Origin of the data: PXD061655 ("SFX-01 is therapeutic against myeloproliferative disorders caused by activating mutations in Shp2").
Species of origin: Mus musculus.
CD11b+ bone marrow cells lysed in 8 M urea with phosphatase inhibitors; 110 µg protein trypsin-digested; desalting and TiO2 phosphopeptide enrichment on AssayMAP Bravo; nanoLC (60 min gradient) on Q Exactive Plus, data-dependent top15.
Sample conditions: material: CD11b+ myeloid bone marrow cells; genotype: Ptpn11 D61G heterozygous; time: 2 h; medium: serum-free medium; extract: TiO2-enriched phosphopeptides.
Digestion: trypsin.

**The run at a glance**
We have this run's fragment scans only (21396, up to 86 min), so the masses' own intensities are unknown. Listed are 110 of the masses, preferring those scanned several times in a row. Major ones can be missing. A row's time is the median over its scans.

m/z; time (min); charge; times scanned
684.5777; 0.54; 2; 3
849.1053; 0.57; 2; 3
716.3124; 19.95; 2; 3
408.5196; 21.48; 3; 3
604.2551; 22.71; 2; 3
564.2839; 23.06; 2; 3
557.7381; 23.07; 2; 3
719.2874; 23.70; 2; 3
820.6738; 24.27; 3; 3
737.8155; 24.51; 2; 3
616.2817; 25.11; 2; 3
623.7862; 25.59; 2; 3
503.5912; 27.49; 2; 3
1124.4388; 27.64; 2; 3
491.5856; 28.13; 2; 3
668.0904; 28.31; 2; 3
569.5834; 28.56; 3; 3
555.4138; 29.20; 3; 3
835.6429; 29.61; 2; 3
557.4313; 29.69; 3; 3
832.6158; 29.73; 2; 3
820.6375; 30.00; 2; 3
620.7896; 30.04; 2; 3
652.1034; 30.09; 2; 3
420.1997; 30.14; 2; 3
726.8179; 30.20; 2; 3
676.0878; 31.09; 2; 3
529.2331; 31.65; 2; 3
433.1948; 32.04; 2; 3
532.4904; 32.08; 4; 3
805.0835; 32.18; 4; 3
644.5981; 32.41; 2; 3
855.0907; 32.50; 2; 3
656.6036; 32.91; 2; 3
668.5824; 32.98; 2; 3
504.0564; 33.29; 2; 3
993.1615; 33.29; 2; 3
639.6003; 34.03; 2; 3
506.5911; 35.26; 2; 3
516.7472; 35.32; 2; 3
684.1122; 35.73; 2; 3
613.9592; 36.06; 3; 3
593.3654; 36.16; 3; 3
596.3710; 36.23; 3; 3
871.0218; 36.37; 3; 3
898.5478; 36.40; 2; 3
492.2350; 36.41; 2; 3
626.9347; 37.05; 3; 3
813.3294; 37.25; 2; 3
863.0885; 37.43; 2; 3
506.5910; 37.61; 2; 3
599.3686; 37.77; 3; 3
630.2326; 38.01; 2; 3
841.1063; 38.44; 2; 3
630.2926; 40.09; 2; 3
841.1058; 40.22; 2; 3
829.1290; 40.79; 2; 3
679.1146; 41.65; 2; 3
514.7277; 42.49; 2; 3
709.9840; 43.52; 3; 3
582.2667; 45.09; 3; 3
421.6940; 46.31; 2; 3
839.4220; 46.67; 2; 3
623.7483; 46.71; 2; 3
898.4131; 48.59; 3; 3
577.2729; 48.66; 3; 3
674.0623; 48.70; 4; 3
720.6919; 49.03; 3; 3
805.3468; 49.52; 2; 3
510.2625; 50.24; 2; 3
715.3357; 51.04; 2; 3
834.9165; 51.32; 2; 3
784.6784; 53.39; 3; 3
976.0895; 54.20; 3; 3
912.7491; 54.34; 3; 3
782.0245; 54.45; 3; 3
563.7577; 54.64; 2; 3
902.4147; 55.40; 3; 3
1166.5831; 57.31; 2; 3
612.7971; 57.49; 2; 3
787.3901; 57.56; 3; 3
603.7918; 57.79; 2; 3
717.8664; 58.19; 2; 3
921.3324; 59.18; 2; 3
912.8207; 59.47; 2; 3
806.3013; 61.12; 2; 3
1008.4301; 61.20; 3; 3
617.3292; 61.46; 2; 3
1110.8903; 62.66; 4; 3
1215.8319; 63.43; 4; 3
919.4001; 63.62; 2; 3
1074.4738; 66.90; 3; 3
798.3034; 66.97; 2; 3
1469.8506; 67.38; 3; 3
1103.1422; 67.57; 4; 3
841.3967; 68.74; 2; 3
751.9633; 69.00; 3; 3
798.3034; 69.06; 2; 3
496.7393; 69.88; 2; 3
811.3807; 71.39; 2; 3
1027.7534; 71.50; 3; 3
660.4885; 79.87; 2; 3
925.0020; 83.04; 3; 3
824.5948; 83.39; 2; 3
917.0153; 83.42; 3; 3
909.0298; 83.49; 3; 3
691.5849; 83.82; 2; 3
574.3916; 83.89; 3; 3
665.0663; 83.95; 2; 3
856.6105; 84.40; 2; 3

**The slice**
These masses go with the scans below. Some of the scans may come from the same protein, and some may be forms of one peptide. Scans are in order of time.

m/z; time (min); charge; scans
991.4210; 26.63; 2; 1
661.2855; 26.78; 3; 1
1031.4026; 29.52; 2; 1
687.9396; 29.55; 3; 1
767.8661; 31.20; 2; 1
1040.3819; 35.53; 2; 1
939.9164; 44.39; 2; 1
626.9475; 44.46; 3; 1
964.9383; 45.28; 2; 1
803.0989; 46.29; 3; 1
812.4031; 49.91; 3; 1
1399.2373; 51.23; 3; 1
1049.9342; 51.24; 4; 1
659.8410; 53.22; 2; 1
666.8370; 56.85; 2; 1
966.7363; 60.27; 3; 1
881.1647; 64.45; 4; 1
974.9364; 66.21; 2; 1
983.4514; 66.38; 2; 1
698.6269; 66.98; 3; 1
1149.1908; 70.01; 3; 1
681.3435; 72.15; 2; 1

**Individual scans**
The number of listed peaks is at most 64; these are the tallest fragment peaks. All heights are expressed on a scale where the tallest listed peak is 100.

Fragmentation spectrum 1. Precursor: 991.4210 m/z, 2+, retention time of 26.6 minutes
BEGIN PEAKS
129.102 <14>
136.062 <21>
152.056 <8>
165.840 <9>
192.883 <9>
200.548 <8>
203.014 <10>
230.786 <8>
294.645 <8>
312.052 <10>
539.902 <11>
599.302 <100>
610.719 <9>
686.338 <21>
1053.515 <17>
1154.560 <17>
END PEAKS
Peptide: KSS(+79.97)QDSDTPAQASPPEEK (0.25) or KS(+79.97)SQDSDTPAQASPPEEK (0.20) or KSSQDS(+79.97)DTPAQASPPEEK (0.15)
Fragment ions for the leading candidate:
- 129.102: y1-H2O
- 599.302: y5
- 686.338: y6
- 1053.515: y10
- 1154.560: y11

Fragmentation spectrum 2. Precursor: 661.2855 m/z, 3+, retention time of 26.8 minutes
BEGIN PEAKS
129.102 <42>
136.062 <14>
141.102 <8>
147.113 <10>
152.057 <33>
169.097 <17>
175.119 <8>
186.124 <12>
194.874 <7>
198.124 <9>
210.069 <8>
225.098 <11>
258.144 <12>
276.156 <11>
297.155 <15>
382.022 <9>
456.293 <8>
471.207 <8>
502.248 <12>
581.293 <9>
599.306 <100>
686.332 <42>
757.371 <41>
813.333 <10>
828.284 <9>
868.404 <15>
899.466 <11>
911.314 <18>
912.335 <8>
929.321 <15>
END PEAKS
Peptide: KS(+79.97)SQDSDTPAQASPPEEK (0.40) or KSS(+79.97)QDSDTPAQASPPEEK (0.30) or KSSQDS(+79.97)DTPAQASPPEEK (0.25)
Fragment ions for the leading candidate:
- 129.102: y1-H2O
- 141.102: PA-CO internal
- 147.113: y1
- 169.097: PA internal
- 198.124: b2-H3PO4
- 258.144: y2-H2O
- 276.156: y2
- 297.155: PAQ internal
- 502.248: y4
- 581.293: y5-H2O
- 599.306: y5
- 686.332: y6
- 757.371: y7
- 828.284: b7
- 868.404: y8-NH3
- 911.314: b8-H2O
- 929.321: b8

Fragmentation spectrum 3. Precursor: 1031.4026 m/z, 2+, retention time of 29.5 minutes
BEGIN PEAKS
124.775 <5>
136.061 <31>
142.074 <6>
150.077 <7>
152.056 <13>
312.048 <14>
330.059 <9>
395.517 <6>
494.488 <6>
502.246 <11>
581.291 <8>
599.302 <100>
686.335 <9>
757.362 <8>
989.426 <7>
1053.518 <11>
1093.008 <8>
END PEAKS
Peptide: KSSQDS(+79.97)DT(+79.97)PAQASPPEEK (0.20) or KS(+79.97)SQDSDT(+79.97)PAQASPPEEK (0.15) or KSS(+79.97)QDSDT(+79.97)PAQASPPEEK (0.15) or KS(+79.97)SQDS(+79.97)DTPAQASPPEEK (0.15)
Fragment ions for the leading candidate:
- 502.246: y4
- 581.291: y5-H2O
- 599.302: y5
- 686.335: y6
- 757.362: y7
- 1053.518: y10

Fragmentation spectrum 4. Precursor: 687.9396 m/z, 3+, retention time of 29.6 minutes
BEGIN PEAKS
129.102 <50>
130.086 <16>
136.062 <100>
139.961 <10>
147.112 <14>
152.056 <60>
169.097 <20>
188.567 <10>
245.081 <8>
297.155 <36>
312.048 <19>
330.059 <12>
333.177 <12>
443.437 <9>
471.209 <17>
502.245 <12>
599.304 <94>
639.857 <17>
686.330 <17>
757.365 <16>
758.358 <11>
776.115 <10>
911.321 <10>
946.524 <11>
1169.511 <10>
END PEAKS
Peptide: KSS(+79.97)QDSDT(+79.97)PAQASPPEEK (0.25) or KSSQDS(+79.97)DT(+79.97)PAQASPPEEK (0.25) or KS(+79.97)SQDSDT(+79.97)PAQASPPEEK (0.20) or KSS(+79.97)QDS(+79.97)DTPAQASPPEEK (0.10)
Fragment ions for the leading candidate:
- 129.102: y1-H2O
- 130.086: y1-NH3
- 147.112: y1
- 297.155: PAQ internal
- 502.245: y4
- 599.304: y5
- 686.330: y6
- 757.365: y7
- 911.321: b8-H3PO4

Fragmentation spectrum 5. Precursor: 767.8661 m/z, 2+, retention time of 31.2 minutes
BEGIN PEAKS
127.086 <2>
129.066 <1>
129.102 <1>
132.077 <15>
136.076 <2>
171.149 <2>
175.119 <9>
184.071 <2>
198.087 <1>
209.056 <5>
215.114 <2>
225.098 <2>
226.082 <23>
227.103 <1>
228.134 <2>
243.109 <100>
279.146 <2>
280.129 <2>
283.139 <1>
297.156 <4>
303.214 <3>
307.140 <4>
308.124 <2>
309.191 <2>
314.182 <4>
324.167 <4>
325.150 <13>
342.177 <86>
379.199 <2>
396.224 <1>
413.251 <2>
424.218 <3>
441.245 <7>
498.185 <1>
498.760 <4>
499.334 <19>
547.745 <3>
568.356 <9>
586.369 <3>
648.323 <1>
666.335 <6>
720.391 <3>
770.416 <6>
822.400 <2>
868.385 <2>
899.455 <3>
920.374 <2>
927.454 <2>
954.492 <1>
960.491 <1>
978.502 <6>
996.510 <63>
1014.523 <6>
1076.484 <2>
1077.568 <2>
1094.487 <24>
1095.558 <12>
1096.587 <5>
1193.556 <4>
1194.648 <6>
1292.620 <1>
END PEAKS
Peptide: NQVVPESDS(+79.97)PVKR (0.99)
Fragment ions:
- 175.119: y1
- 215.114: a2
- 225.098: b2-H2O
- 226.082: b2-NH3
- 227.103: PE internal
- 228.134: QV internal
- 243.109: b2
- 303.214: y2
- 314.182: a3
- 324.167: b3-H2O
- 325.150: b3-NH3
- 342.177: b3
- 413.251: a4
- 424.218: b4-NH3
- 441.245: b4
- 498.760: y9-H3PO4++
- 499.334: y4
- 547.745: y9++
- 568.356: y5-H3PO4
- 648.323: y5-H2O
- 666.335: y5
- 770.416: y7-H3PO4
- 868.385: y7
- 899.455: y8-H3PO4
- 996.510: y9-H3PO4
- 1076.484: y9-H2O
- 1094.487: y9
- 1193.556: y10
- 1194.648: y11-H3PO4
- 1292.620: y11

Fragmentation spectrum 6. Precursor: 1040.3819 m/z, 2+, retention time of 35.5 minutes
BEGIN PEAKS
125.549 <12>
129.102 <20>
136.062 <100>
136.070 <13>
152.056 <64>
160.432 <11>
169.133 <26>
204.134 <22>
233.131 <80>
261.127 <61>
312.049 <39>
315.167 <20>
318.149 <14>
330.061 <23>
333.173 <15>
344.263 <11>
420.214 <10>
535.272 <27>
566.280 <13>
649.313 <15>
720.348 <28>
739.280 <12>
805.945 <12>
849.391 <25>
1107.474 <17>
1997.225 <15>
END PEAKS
Peptide: M(+15.99)LGEDS(+79.97)DEEEEANTTEGK (0.99)
Fragment ions:
- 129.102: y1-H2O
- 204.134: y2
- 233.131: a2
- 261.127: b2
- 315.167: y3-H2O
- 318.149: b3
- 333.173: y3
- 535.272: y5
- 649.313: y6
- 720.348: y7
- 849.391: y8
- 1107.474: y10

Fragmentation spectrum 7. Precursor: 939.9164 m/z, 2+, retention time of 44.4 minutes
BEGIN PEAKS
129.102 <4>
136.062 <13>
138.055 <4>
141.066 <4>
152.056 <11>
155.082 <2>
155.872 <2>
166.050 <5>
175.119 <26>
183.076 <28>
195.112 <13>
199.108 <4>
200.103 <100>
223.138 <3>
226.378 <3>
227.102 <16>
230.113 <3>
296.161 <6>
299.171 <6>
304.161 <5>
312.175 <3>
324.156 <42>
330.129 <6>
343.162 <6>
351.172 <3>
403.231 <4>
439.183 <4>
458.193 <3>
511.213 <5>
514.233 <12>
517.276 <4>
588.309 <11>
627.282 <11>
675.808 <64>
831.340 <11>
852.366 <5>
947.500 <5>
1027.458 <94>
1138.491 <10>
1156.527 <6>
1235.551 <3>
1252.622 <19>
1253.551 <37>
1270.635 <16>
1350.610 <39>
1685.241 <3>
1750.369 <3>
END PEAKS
Peptide: AQVDDPPEPVY(+79.97)ANVER (0.99)
Fragment ions:
- 175.119: y1
- 183.076: b2-NH3
- 195.112: PP internal
- 199.108: PE-CO internal
- 200.103: b2
- 227.102: PE internal
- 299.171: b3
- 304.161: y2
- 324.156: PPE internal
- 330.129: VDD internal
- 343.162: QVD internal
- 403.231: y3
- 439.183: DPPE internal
- 511.213: b5-H2O
- 514.233: y8++
- 517.276: y4
- 588.309: y5
- 627.282: y10++
- 675.808: y11++
- 831.340: y6
- 852.366: b8
- 1027.458: y8
- 1138.491: y9-H2O
- 1235.551: y10-H2O
- 1253.551: y10
- 1350.610: y11

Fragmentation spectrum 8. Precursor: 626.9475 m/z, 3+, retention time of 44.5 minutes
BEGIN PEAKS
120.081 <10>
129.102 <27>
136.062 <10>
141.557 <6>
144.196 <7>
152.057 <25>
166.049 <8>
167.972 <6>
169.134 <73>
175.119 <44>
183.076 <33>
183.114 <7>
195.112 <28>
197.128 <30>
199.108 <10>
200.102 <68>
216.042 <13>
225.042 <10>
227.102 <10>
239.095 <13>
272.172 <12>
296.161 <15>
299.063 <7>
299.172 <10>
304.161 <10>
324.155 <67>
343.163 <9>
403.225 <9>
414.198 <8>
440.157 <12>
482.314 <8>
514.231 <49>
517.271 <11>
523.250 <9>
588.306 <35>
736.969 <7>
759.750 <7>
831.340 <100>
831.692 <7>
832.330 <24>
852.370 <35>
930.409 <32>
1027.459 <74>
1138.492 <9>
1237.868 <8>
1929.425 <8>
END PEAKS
The same neutral mass as scan 7, in a different charge state and at about the same time. The peaks in common include scan 7's y1, y2, y3, y4, y5, y6, y8 and y8++.
Peptide: AQVDDPPEPVY(+79.97)ANVER (0.99)
Fragment ions:
- 169.134: PV-CO internal
- 175.119: y1
- 183.076: b2-NH3
- 195.112: PP internal
- 197.128: PV internal
- 199.108: PE-CO internal
- 200.102: b2
- 216.042: immonium Y(ph)
- 227.102: PE internal
- 299.172: b3
- 304.161: y2
- 324.155: PPE internal
- 343.163: QVD internal
- 403.225: y3
- 414.198: b4
- 440.157: PVY(+79.97) internal
- 514.231: y8++
- 517.271: y4
- 588.306: y5
- 831.340: y6
- 852.370: b8
- 930.409: y7
- 1027.459: y8
- 1138.492: y9-H2O

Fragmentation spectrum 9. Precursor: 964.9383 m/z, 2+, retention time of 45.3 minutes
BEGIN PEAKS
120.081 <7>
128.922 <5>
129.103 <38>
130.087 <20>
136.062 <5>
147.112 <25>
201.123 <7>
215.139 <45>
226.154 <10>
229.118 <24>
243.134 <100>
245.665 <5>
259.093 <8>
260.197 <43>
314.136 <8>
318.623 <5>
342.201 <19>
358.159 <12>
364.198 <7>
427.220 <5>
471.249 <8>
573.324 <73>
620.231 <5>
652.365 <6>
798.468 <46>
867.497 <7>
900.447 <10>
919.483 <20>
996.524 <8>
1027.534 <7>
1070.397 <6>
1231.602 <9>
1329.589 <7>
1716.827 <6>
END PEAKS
Peptide: IEVEEGFC(+57.02)S(+79.97)PKPSEIK (0.99)
Fragment ions:
- 120.081: immonium F
- 129.103: y1-H2O
- 130.087: y1-NH3
- 147.112: y1
- 201.123: EV-CO internal
- 215.139: a2
- 226.154: PK internal
- 229.118: EV internal
- 243.134: b2
- 259.093: EE internal
- 260.197: y2
- 314.136: PSE internal
- 342.201: b3
- 358.159: EVE internal
- 427.220: PSEI internal
- 471.249: b4
- 573.324: y5
- 652.365: PKPSEI internal
- 798.468: y7
- 867.497: y8-H3PO4
- 1027.534: y9-H3PO4
- 1231.602: y11-H3PO4
- 1329.589: y11

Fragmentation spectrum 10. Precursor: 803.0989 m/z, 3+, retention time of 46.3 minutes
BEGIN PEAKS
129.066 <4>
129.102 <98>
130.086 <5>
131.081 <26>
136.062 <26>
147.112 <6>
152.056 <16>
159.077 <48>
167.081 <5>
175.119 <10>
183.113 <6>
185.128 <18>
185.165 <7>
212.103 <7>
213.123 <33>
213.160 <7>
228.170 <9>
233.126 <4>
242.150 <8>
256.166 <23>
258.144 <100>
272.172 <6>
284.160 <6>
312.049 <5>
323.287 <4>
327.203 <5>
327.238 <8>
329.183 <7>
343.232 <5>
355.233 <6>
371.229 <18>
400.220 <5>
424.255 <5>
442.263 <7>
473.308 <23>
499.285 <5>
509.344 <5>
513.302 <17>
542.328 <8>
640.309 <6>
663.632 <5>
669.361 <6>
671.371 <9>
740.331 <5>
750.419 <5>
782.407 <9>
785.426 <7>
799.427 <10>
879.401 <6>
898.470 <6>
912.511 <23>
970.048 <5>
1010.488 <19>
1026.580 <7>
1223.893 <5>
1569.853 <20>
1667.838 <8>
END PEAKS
Peptide: SAVIAAVKPLSSSSVLQES(+79.97)PTKK (0.99)
Fragment ions:
- 129.102: y1-H2O
- 130.086: y1-NH3
- 131.081: a2
- 147.112: y1
- 159.077: b2
- 185.128: IA internal
- 185.165: VI-CO internal
- 213.160: VI internal
- 228.170: VK internal
- 242.150: LQ internal
- 256.166: IAA internal
- 258.144: b3
- 327.203: PTK internal
- 343.232: a4
- 355.233: AVIA internal
- 371.229: b4
- 400.220: y7-H3PO4++
- 424.255: b5-H2O
- 442.263: b5
- 473.308: y4
- 513.302: b6
- 542.328: y5-H3PO4
- 640.309: y5
- 671.371: y6-H3PO4
- 785.426: y15-H3PO4++
- 799.427: y7-H3PO4
- 879.401: y7-H2O
- 898.470: y16++
- 912.511: y8-H3PO4
- 970.048: y19-H3PO4++
- 1010.488: y8
- 1026.580: y20-H3PO4++
- 1569.853: y15-H3PO4
- 1667.838: y15

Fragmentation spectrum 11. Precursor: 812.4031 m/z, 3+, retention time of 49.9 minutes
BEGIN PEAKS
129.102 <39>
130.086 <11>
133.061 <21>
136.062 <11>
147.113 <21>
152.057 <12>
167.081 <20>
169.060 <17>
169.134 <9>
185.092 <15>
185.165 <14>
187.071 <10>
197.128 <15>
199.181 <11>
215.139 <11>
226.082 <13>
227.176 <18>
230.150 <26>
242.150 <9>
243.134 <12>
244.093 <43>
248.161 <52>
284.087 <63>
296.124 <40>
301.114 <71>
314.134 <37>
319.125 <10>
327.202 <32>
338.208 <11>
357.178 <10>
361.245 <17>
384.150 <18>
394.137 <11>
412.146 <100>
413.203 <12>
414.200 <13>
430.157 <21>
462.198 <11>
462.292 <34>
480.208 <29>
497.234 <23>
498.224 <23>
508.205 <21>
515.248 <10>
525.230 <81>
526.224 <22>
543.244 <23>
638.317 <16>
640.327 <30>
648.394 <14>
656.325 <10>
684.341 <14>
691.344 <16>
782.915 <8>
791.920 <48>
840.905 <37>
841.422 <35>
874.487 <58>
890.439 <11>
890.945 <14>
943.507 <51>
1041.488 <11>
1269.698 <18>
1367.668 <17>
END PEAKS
Peptide: EGDQLIVPSEPTKS(+79.97)PESVTLTK (0.99)
Fragment ions:
- 129.102: y1-H2O
- 130.086: y1-NH3
- 147.113: y1
- 167.081: PS-H2O internal
- 169.060: b2-H2O
- 169.134: VP-CO internal
- 185.092: PS internal
- 187.071: b2
- 197.128: VP internal
- 199.181: LI-CO internal
- 215.139: TL internal
- 227.176: LI internal
- 230.150: y2-H2O
- 242.150: QL internal
- 244.093: DQ internal
- 248.161: y2
- 284.087: b3-H2O
- 296.124: PSE-H2O internal
- 301.114: GDQ internal
- 314.134: PSE internal
- 327.202: PTK internal
- 357.178: DQL internal
- 361.245: y3
- 412.146: b4-H2O
- 413.203: VPSE internal
- 414.200: GDQL internal
- 430.157: b4
- 462.292: y4
- 515.248: a5
- 525.230: b5-H2O
- 543.244: b5
- 638.317: b6-H2O
- 640.327: PSEPTK internal
- 648.394: y6
- 656.325: b6
- 684.341: y12++
- 791.920: y15-H3PO4++
- 840.905: y15++
- 874.487: y8
- 890.439: y16++
- 890.945: y16++ iso1
- 943.507: y9-H3PO4
- 1041.488: y9
- 1269.698: y12-H3PO4
- 1367.668: y12

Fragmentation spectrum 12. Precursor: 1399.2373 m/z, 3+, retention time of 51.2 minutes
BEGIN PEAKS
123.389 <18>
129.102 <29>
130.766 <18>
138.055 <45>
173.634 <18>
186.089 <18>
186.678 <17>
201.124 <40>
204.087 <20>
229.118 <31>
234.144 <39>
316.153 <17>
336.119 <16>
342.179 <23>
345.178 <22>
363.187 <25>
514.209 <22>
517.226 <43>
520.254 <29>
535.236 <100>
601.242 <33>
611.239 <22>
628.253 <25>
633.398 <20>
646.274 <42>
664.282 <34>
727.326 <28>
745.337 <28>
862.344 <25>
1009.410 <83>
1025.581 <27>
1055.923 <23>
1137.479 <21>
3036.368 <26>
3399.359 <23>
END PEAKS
Peptide: VESSENVPSPTHPPVVINAADDDEDDDDQFS(+79.97)EEGDESK selected as M+1 (0.90)
Fragment ions:
- 129.102: y1-H2O
- 186.089: NA internal
- 201.124: a2
- 229.118: b2
- 234.144: y2
- 316.153: b3
- 345.178: y3-H2O
- 363.187: y3
- 514.209: b5-H2O
- 517.226: y5-H2O
- 520.254: PSPTH internal
- 535.236: y5
- 628.253: b6-H2O
- 646.274: b6
- 664.282: y6
- 727.326: b7-H2O
- 745.337: b7
- 862.344: y8-H3PO4
- 1009.410: y9-H3PO4
- 1137.479: y10-H3PO4

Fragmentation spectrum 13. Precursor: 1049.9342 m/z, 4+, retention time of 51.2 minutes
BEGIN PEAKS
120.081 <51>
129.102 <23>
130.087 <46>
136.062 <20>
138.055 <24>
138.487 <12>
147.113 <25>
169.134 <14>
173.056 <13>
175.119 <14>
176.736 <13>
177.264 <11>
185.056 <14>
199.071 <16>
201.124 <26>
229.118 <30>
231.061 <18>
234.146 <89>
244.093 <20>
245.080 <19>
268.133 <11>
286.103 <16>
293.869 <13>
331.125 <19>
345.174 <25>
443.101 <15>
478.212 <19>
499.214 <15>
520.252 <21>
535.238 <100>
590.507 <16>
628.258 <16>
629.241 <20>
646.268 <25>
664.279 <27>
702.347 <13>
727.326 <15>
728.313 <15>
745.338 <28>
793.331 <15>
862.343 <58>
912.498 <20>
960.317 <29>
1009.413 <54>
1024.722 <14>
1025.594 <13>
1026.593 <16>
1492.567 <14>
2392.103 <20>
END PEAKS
Peptide: VESSENVPSPTHPPVVINAADDDEDDDDQFS(+79.97)EEGDESK selected as M+2 (0.85)
Fragment ions:
- 120.081: immonium F
- 129.102: y1-H2O
- 130.087: y1-NH3
- 147.113: y1
- 173.056: GD internal
- 201.124: a2
- 229.118: b2
- 231.061: DD internal
- 234.146: y2
- 244.093: EN internal
- 331.125: SEN internal
- 345.174: y3-H2O
- 478.212: y4
- 520.252: PSPTH internal
- 535.238: y5
- 628.258: b6-H2O
- 629.241: b6-NH3
- 646.268: b6
- 664.279: y6
- 727.326: b7-H2O
- 728.313: b7-NH3
- 745.338: b7
- 793.331: y7
- 862.343: y8-H3PO4
- 960.317: y8
- 1009.413: y9-H3PO4

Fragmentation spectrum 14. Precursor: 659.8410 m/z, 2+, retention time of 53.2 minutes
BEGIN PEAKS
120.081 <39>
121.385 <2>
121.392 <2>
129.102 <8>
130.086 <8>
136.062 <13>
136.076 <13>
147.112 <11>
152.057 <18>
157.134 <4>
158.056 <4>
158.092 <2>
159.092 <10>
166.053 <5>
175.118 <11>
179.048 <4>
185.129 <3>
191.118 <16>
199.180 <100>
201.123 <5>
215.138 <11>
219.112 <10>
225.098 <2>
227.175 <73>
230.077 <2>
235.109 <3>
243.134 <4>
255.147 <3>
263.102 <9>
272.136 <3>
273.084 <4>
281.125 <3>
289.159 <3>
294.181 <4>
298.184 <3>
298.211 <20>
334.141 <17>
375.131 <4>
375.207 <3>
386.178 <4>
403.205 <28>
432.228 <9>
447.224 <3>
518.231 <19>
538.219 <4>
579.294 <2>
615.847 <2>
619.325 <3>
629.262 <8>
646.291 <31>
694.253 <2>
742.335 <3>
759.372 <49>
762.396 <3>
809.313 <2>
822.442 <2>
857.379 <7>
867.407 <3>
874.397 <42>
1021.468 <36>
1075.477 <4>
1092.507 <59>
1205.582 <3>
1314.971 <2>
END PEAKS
Peptide: LLAFDLQDNNR (0.99)
Fragment ions:
- 120.081: immonium F
- 157.134: LA-CO internal
- 158.092: y1-NH3
- 175.118: y1
- 185.129: LA internal
- 191.118: AF-CO internal
- 199.180: a2
- 219.112: AF internal
- 227.175: b2
- 230.077: DN internal
- 235.109: FD-CO internal
- 263.102: FD internal
- 272.136: y2-NH3
- 289.159: y2
- 298.211: b3
- 334.141: AFD internal
- 386.178: y3-NH3
- 403.205: y3
- 447.224: LAFD internal
- 518.231: y4
- 629.262: y5-NH3
- 646.291: y5
- 759.372: y6
- 857.379: y7-NH3
- 874.397: y7
- 1021.468: y8
- 1075.477: y9-NH3
- 1092.507: y9
- 1205.582: y10

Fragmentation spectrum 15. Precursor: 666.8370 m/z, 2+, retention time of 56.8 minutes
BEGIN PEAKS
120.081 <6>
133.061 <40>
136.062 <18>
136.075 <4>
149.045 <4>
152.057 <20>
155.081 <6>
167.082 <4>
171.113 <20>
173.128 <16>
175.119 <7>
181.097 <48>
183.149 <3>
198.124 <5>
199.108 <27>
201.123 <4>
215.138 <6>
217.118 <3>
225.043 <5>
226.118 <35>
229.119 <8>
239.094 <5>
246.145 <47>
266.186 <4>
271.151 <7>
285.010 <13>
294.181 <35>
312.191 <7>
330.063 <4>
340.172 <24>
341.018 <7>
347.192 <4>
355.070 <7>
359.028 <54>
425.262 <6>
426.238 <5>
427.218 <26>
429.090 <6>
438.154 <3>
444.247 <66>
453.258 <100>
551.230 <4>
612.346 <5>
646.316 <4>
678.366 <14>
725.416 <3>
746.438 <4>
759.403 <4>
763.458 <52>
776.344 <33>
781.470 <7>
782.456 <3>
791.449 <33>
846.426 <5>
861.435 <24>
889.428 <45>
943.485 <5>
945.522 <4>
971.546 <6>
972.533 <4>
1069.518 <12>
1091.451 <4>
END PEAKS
Peptide: RNS(+79.97)LPQIPTLN (0.99)
Fragment ions:
- 133.061: y1
- 171.113: PT-CO internal
- 181.097: PT-H2O internal
- 198.124: PQ-CO internal
- 199.108: PT internal
- 215.138: TL internal
- 226.118: PQ internal
- 229.119: y2-NH3
- 246.145: y2
- 271.151: b2
- 294.181: IPT-H2O internal
- 312.191: IPT internal
- 340.172: b3-H3PO4
- 347.192: y3
- 426.238: y4-H2O
- 427.218: y4-NH3
- 438.154: b3
- 444.247: y4
- 453.258: b4-H3PO4
- 551.230: b4
- 678.366: b6-H3PO4
- 776.344: b6
- 791.449: b7-H3PO4
- 861.435: a7
- 889.428: b7
- 1069.518: b9-H2O

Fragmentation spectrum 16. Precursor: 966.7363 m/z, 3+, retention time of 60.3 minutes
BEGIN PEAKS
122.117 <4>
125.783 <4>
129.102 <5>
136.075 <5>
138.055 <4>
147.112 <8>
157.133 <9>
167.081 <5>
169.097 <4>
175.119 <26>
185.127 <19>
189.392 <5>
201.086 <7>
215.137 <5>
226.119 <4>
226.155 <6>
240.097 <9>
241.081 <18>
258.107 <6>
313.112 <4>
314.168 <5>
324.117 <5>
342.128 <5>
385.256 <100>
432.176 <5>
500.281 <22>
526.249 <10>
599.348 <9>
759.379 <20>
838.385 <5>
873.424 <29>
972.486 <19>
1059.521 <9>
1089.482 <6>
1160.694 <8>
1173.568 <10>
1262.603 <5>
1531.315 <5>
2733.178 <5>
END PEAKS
Peptide: ALEET(+79.97)PPDS(+79.97)PAAEQENSVNC(+57.02)VDPLR (0.99)
Fragment ions:
- 157.133: a2
- 169.097: PA internal
- 175.119: y1
- 185.127: b2
- 201.086: AE internal
- 240.097: EQ-H2O internal
- 258.107: EQ internal
- 314.168: b3
- 385.256: y3
- 500.281: y4
- 526.249: b5-H3PO4
- 599.348: y5
- 759.379: y6
- 873.424: y7
- 972.486: y8
- 1059.521: y9
- 1173.568: y10

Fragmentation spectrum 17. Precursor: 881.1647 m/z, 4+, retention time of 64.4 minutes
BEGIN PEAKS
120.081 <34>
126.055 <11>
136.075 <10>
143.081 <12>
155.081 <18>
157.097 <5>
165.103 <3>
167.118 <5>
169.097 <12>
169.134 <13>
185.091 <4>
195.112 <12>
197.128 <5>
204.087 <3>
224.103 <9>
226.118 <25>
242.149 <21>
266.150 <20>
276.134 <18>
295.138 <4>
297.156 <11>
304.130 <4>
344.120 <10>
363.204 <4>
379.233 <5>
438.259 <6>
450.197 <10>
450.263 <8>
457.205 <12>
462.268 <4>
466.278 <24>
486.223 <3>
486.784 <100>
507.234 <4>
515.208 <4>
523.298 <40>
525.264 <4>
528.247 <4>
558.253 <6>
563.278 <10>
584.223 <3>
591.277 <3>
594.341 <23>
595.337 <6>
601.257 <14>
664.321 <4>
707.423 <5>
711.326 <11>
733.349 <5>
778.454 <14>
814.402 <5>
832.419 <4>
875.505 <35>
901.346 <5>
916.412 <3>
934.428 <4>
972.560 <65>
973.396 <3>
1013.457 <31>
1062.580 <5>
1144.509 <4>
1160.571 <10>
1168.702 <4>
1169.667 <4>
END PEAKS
Peptide: not identified

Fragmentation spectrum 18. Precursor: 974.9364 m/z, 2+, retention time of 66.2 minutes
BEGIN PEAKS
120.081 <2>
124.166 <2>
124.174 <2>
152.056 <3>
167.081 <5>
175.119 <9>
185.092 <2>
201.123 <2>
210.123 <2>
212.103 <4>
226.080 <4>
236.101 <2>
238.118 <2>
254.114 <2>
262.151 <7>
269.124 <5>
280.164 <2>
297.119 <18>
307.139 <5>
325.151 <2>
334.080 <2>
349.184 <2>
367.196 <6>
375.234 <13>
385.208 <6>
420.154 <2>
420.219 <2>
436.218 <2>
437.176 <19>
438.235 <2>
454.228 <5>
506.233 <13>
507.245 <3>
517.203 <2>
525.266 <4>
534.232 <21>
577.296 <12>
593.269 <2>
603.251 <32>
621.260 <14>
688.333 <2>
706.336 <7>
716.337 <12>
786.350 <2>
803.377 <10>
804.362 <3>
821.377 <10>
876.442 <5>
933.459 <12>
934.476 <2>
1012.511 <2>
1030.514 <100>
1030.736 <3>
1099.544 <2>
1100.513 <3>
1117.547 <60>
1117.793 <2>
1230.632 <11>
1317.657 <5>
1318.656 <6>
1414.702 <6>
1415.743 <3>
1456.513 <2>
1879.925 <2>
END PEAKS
Peptide: (-17.03)-QNAAS(+79.97)PSLSPGGLESDLSR (0.99)
Fragment ions:
- 167.081: PS-H2O internal
- 175.119: y1
- 185.092: PS internal
- 201.123: SL internal
- 212.103: PGG internal
- 226.080: b2
- 262.151: y2
- 269.124: a3
- 297.119: b3
- 375.234: y3
- 385.208: PSLS internal
- 437.176: b5-H3PO4
- 454.228: PGGLE internal
- 507.245: y10-NH3++
- 534.232: b6-H3PO4
- 577.296: y5
- 621.260: b7-H3PO4
- 688.333: y6-H2O
- 706.336: y6
- 821.377: b9-H3PO4
- 876.442: y8
- 933.459: y9
- 1012.511: y10-H2O
- 1030.514: y10
- 1099.544: y11-H2O
- 1100.513: y11-NH3
- 1117.547: y11
- 1230.632: y12
- 1317.657: y13
- 1318.656: y13 iso1
- 1414.702: y14

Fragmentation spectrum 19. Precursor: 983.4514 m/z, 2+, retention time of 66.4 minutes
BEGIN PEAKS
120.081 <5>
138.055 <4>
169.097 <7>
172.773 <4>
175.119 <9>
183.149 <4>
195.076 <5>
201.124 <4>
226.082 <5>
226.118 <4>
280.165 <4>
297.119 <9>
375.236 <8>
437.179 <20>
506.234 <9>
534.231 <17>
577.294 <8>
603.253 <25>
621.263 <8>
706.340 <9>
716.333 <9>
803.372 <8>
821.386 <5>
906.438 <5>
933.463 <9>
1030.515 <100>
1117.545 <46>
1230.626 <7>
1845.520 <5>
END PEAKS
Relative to scan 18, this peptide measures about 17.03 Da heavier. Shared peaks include scan 18's y1, y3, y5, y6, y9, y10, y11 and y12.
Peptide: QNAAS(+79.97)PSLSPGGLESDLSR (0.80) or QNAASPS(+79.97)LSPGGLESDLSR (0.10)
Fragment ions for the leading candidate:
- 175.119: y1
- 201.124: SL internal
- 226.082: b2-NH3
- 297.119: b3-NH3
- 375.236: y3
- 577.294: y5
- 706.340: y6
- 933.463: y9
- 1030.515: y10
- 1117.545: y11
- 1230.626: y12

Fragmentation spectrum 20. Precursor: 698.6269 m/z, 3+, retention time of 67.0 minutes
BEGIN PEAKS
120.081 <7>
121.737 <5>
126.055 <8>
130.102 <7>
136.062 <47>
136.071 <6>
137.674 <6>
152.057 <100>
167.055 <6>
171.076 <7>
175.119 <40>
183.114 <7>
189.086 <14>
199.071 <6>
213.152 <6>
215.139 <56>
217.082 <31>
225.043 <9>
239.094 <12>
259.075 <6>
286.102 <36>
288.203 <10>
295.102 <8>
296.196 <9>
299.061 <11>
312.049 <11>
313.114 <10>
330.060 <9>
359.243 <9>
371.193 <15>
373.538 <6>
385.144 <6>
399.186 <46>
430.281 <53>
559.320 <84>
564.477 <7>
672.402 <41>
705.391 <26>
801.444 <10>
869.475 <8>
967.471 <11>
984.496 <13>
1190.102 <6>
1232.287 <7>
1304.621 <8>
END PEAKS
Peptide: SES(+79.97)LIDASEDS(+79.97)QLEAAIR (0.60) or SESLIDAS(+79.97)EDS(+79.97)QLEAAIR (0.30)
Fragment ions for the leading candidate:
- 175.119: y1
- 189.086: a2
- 199.071: b2-H2O
- 217.082: b2
- 286.102: b3-H3PO4
- 288.203: y2
- 359.243: y3
- 371.193: QLE internal
- 399.186: b4-H3PO4
- 430.281: y4
- 559.320: y5
- 672.402: y6
- 869.475: y8-H3PO4
- 967.471: y8

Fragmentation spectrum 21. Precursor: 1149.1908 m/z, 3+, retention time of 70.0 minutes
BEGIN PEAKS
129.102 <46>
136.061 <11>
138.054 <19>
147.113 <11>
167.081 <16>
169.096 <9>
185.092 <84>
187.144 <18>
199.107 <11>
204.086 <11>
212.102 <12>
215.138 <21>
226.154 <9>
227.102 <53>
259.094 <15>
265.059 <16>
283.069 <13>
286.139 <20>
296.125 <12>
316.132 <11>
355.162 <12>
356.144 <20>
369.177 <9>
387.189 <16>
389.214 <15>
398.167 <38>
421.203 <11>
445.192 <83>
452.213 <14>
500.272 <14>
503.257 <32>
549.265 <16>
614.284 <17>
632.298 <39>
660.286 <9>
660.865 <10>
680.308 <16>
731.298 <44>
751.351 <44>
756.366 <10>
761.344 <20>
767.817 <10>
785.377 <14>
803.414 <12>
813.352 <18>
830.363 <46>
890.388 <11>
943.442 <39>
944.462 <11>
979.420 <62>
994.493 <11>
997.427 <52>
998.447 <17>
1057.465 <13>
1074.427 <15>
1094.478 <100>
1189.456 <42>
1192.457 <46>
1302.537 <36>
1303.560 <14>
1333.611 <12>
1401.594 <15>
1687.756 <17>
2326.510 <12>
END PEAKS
Peptide: KPVLS(+79.97)PTPC(+57.02)SSVITIGDLVLDS(+79.97)DEEENNQK selected as M+1 (0.70) or KPVLSPT(+79.97)PC(+57.02)SSVITIGDLVLDS(+79.97)DEEENNQK selected as M+1 (0.15)
Fragment ions for the leading candidate:
- 129.102: y1-H2O
- 147.113: y1
- 226.154: b2
- 389.214: y3
- 503.257: y4
- 614.284: y5-H2O
- 632.298: y5
- 761.344: y6
- 803.414: b7
- 890.388: y7
- 1074.427: y9-H3PO4
- 1189.456: y10-H3PO4
- 1302.537: y11-H3PO4
- 1333.611: b12
- 1401.594: y12-H3PO4

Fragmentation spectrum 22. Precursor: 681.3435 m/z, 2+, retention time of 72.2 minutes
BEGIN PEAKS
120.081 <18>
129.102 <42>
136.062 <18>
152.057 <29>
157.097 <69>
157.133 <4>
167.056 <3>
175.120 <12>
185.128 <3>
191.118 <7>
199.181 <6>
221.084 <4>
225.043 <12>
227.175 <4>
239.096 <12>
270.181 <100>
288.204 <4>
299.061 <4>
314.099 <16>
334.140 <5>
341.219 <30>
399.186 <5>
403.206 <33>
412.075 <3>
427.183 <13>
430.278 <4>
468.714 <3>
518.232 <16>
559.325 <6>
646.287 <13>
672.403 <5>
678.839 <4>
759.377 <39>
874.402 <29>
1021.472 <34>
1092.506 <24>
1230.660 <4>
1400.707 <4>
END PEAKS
Relative to scan 14, this peptide measures about 43.00 Da heavier. The peaks in common include scan 14's y1, y3, y4, y5, y6, y7, y8 and y9. Shifted by that mass: that scan's b2 to 270.181, b3 to 341.219.
Peptide: (+43.01)-LLAFDLQDNNR (0.90)
Fragment ions:
- 120.081: immonium F
- 129.102: a1
- 157.097: b1
- 157.133: LA-CO internal
- 175.120: y1
- 185.128: LA internal
- 270.181: b2
- 334.140: AFD internal
- 341.219: b3
- 403.206: y3
- 518.232: y4
- 646.287: y5
- 759.377: y6
- 874.402: y7
- 1021.472: y8
- 1092.506: y9

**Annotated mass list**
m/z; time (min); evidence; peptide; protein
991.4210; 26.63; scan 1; KSS(+79.97)QDSDTPAQASPPEEK (only a guess); Arhgap27 (or a close relative), if the peptide is right
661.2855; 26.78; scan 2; KS(+79.97)SQDSDTPAQASPPEEK (site uncertain); Arhgap27 (or a close relative)
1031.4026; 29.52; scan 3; KSSQDS(+79.97)DT(+79.97)PAQASPPEEK (only a guess); Arhgap27 (or a close relative), if the peptide is right
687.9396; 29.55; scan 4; KSS(+79.97)QDSDT(+79.97)PAQASPPEEK (only a guess); Arhgap27 (or a close relative), if the peptide is right
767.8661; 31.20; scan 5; NQVVPESDS(+79.97)PVKR; Lig1
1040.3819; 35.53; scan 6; M(+15.99)LGEDS(+79.97)DEEEEANTTEGK; Slc4a1ap
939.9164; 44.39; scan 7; AQVDDPPEPVY(+79.97)ANVER; Arhgap27
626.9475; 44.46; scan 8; AQVDDPPEPVY(+79.97)ANVER; Arhgap27
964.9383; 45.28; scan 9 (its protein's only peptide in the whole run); IEVEEGFC(+57.02)S(+79.97)PKPSEIK; Med13 (rests on one peptide)
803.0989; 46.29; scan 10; SAVIAAVKPLSSSSVLQES(+79.97)PTKK; Zc3h11a
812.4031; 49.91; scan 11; EGDQLIVPSEPTKS(+79.97)PESVTLTK; Lig1
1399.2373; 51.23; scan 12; VESSENVPSPTHPPVVINAADDDEDDDDQFS(+79.97)EEGDESK selected as M+1; Zc3h11a
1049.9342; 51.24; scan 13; VESSENVPSPTHPPVVINAADDDEDDDDQFS(+79.97)EEGDESK selected as M+2; Zc3h11a
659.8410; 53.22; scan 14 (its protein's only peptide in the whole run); LLAFDLQDNNR; Ikbke (rests on one peptide)
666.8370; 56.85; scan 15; RNS(+79.97)LPQIPTLN; Ptk2b
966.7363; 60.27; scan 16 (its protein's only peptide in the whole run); ALEET(+79.97)PPDS(+79.97)PAAEQENSVNC(+57.02)VDPLR; Tinf2 (rests on one peptide)
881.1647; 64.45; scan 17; not assigned; -
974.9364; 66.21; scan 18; (-17.03)-QNAAS(+79.97)PSLSPGGLESDLSR; Arhgap27 (or a close relative)
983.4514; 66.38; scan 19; QNAAS(+79.97)PSLSPGGLESDLSR (site uncertain); Arhgap27 (or a close relative)
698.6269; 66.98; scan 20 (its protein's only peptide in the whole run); SES(+79.97)LIDASEDS(+79.97)QLEAAIR (site uncertain); Ubxn7 (rests on one peptide)
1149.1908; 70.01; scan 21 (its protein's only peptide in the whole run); KPVLS(+79.97)PTPC(+57.02)SSVITIGDLVLDS(+79.97)DEEENNQK selected as M+1 (site uncertain); Tinf2 (rests on one peptide)
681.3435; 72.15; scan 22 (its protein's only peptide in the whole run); (+43.01)-LLAFDLQDNNR; Ikbke (rests on one peptide)

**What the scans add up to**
- Scans 2, 7, 8, 18 and 19: 3 peptides of Isoform 2 of Rho GTPase-activating protein 27 (Arhgap27, A2AB59-2). These scans cover residues 18-33, 258-275 and 429-447 of its 670 residues. 2 of the peptides could also come from a close relative. Scans 1, 3 and 4 may belong here too.
- Scans 5 and 11: 2 peptides of DNA ligase 1 (Lig1, P37913). These scans cover residues 43-55 and 175-196 of its 916 residues.
- Scans 10, 12 and 13: 2 peptides of Zinc finger CCCH domain-containing protein 11A (Zc3h11a, Q6NZF1). These scans cover residues 141-178 and 659-681 of its 792 residues.
- Scans 16 and 21: 2 peptides of Terf1 (TRF1)-interacting nuclear factor 2 (Tinf2, A0A2I3BRL3). These scans cover residues 325-349 and 359-388 of its 419 residues.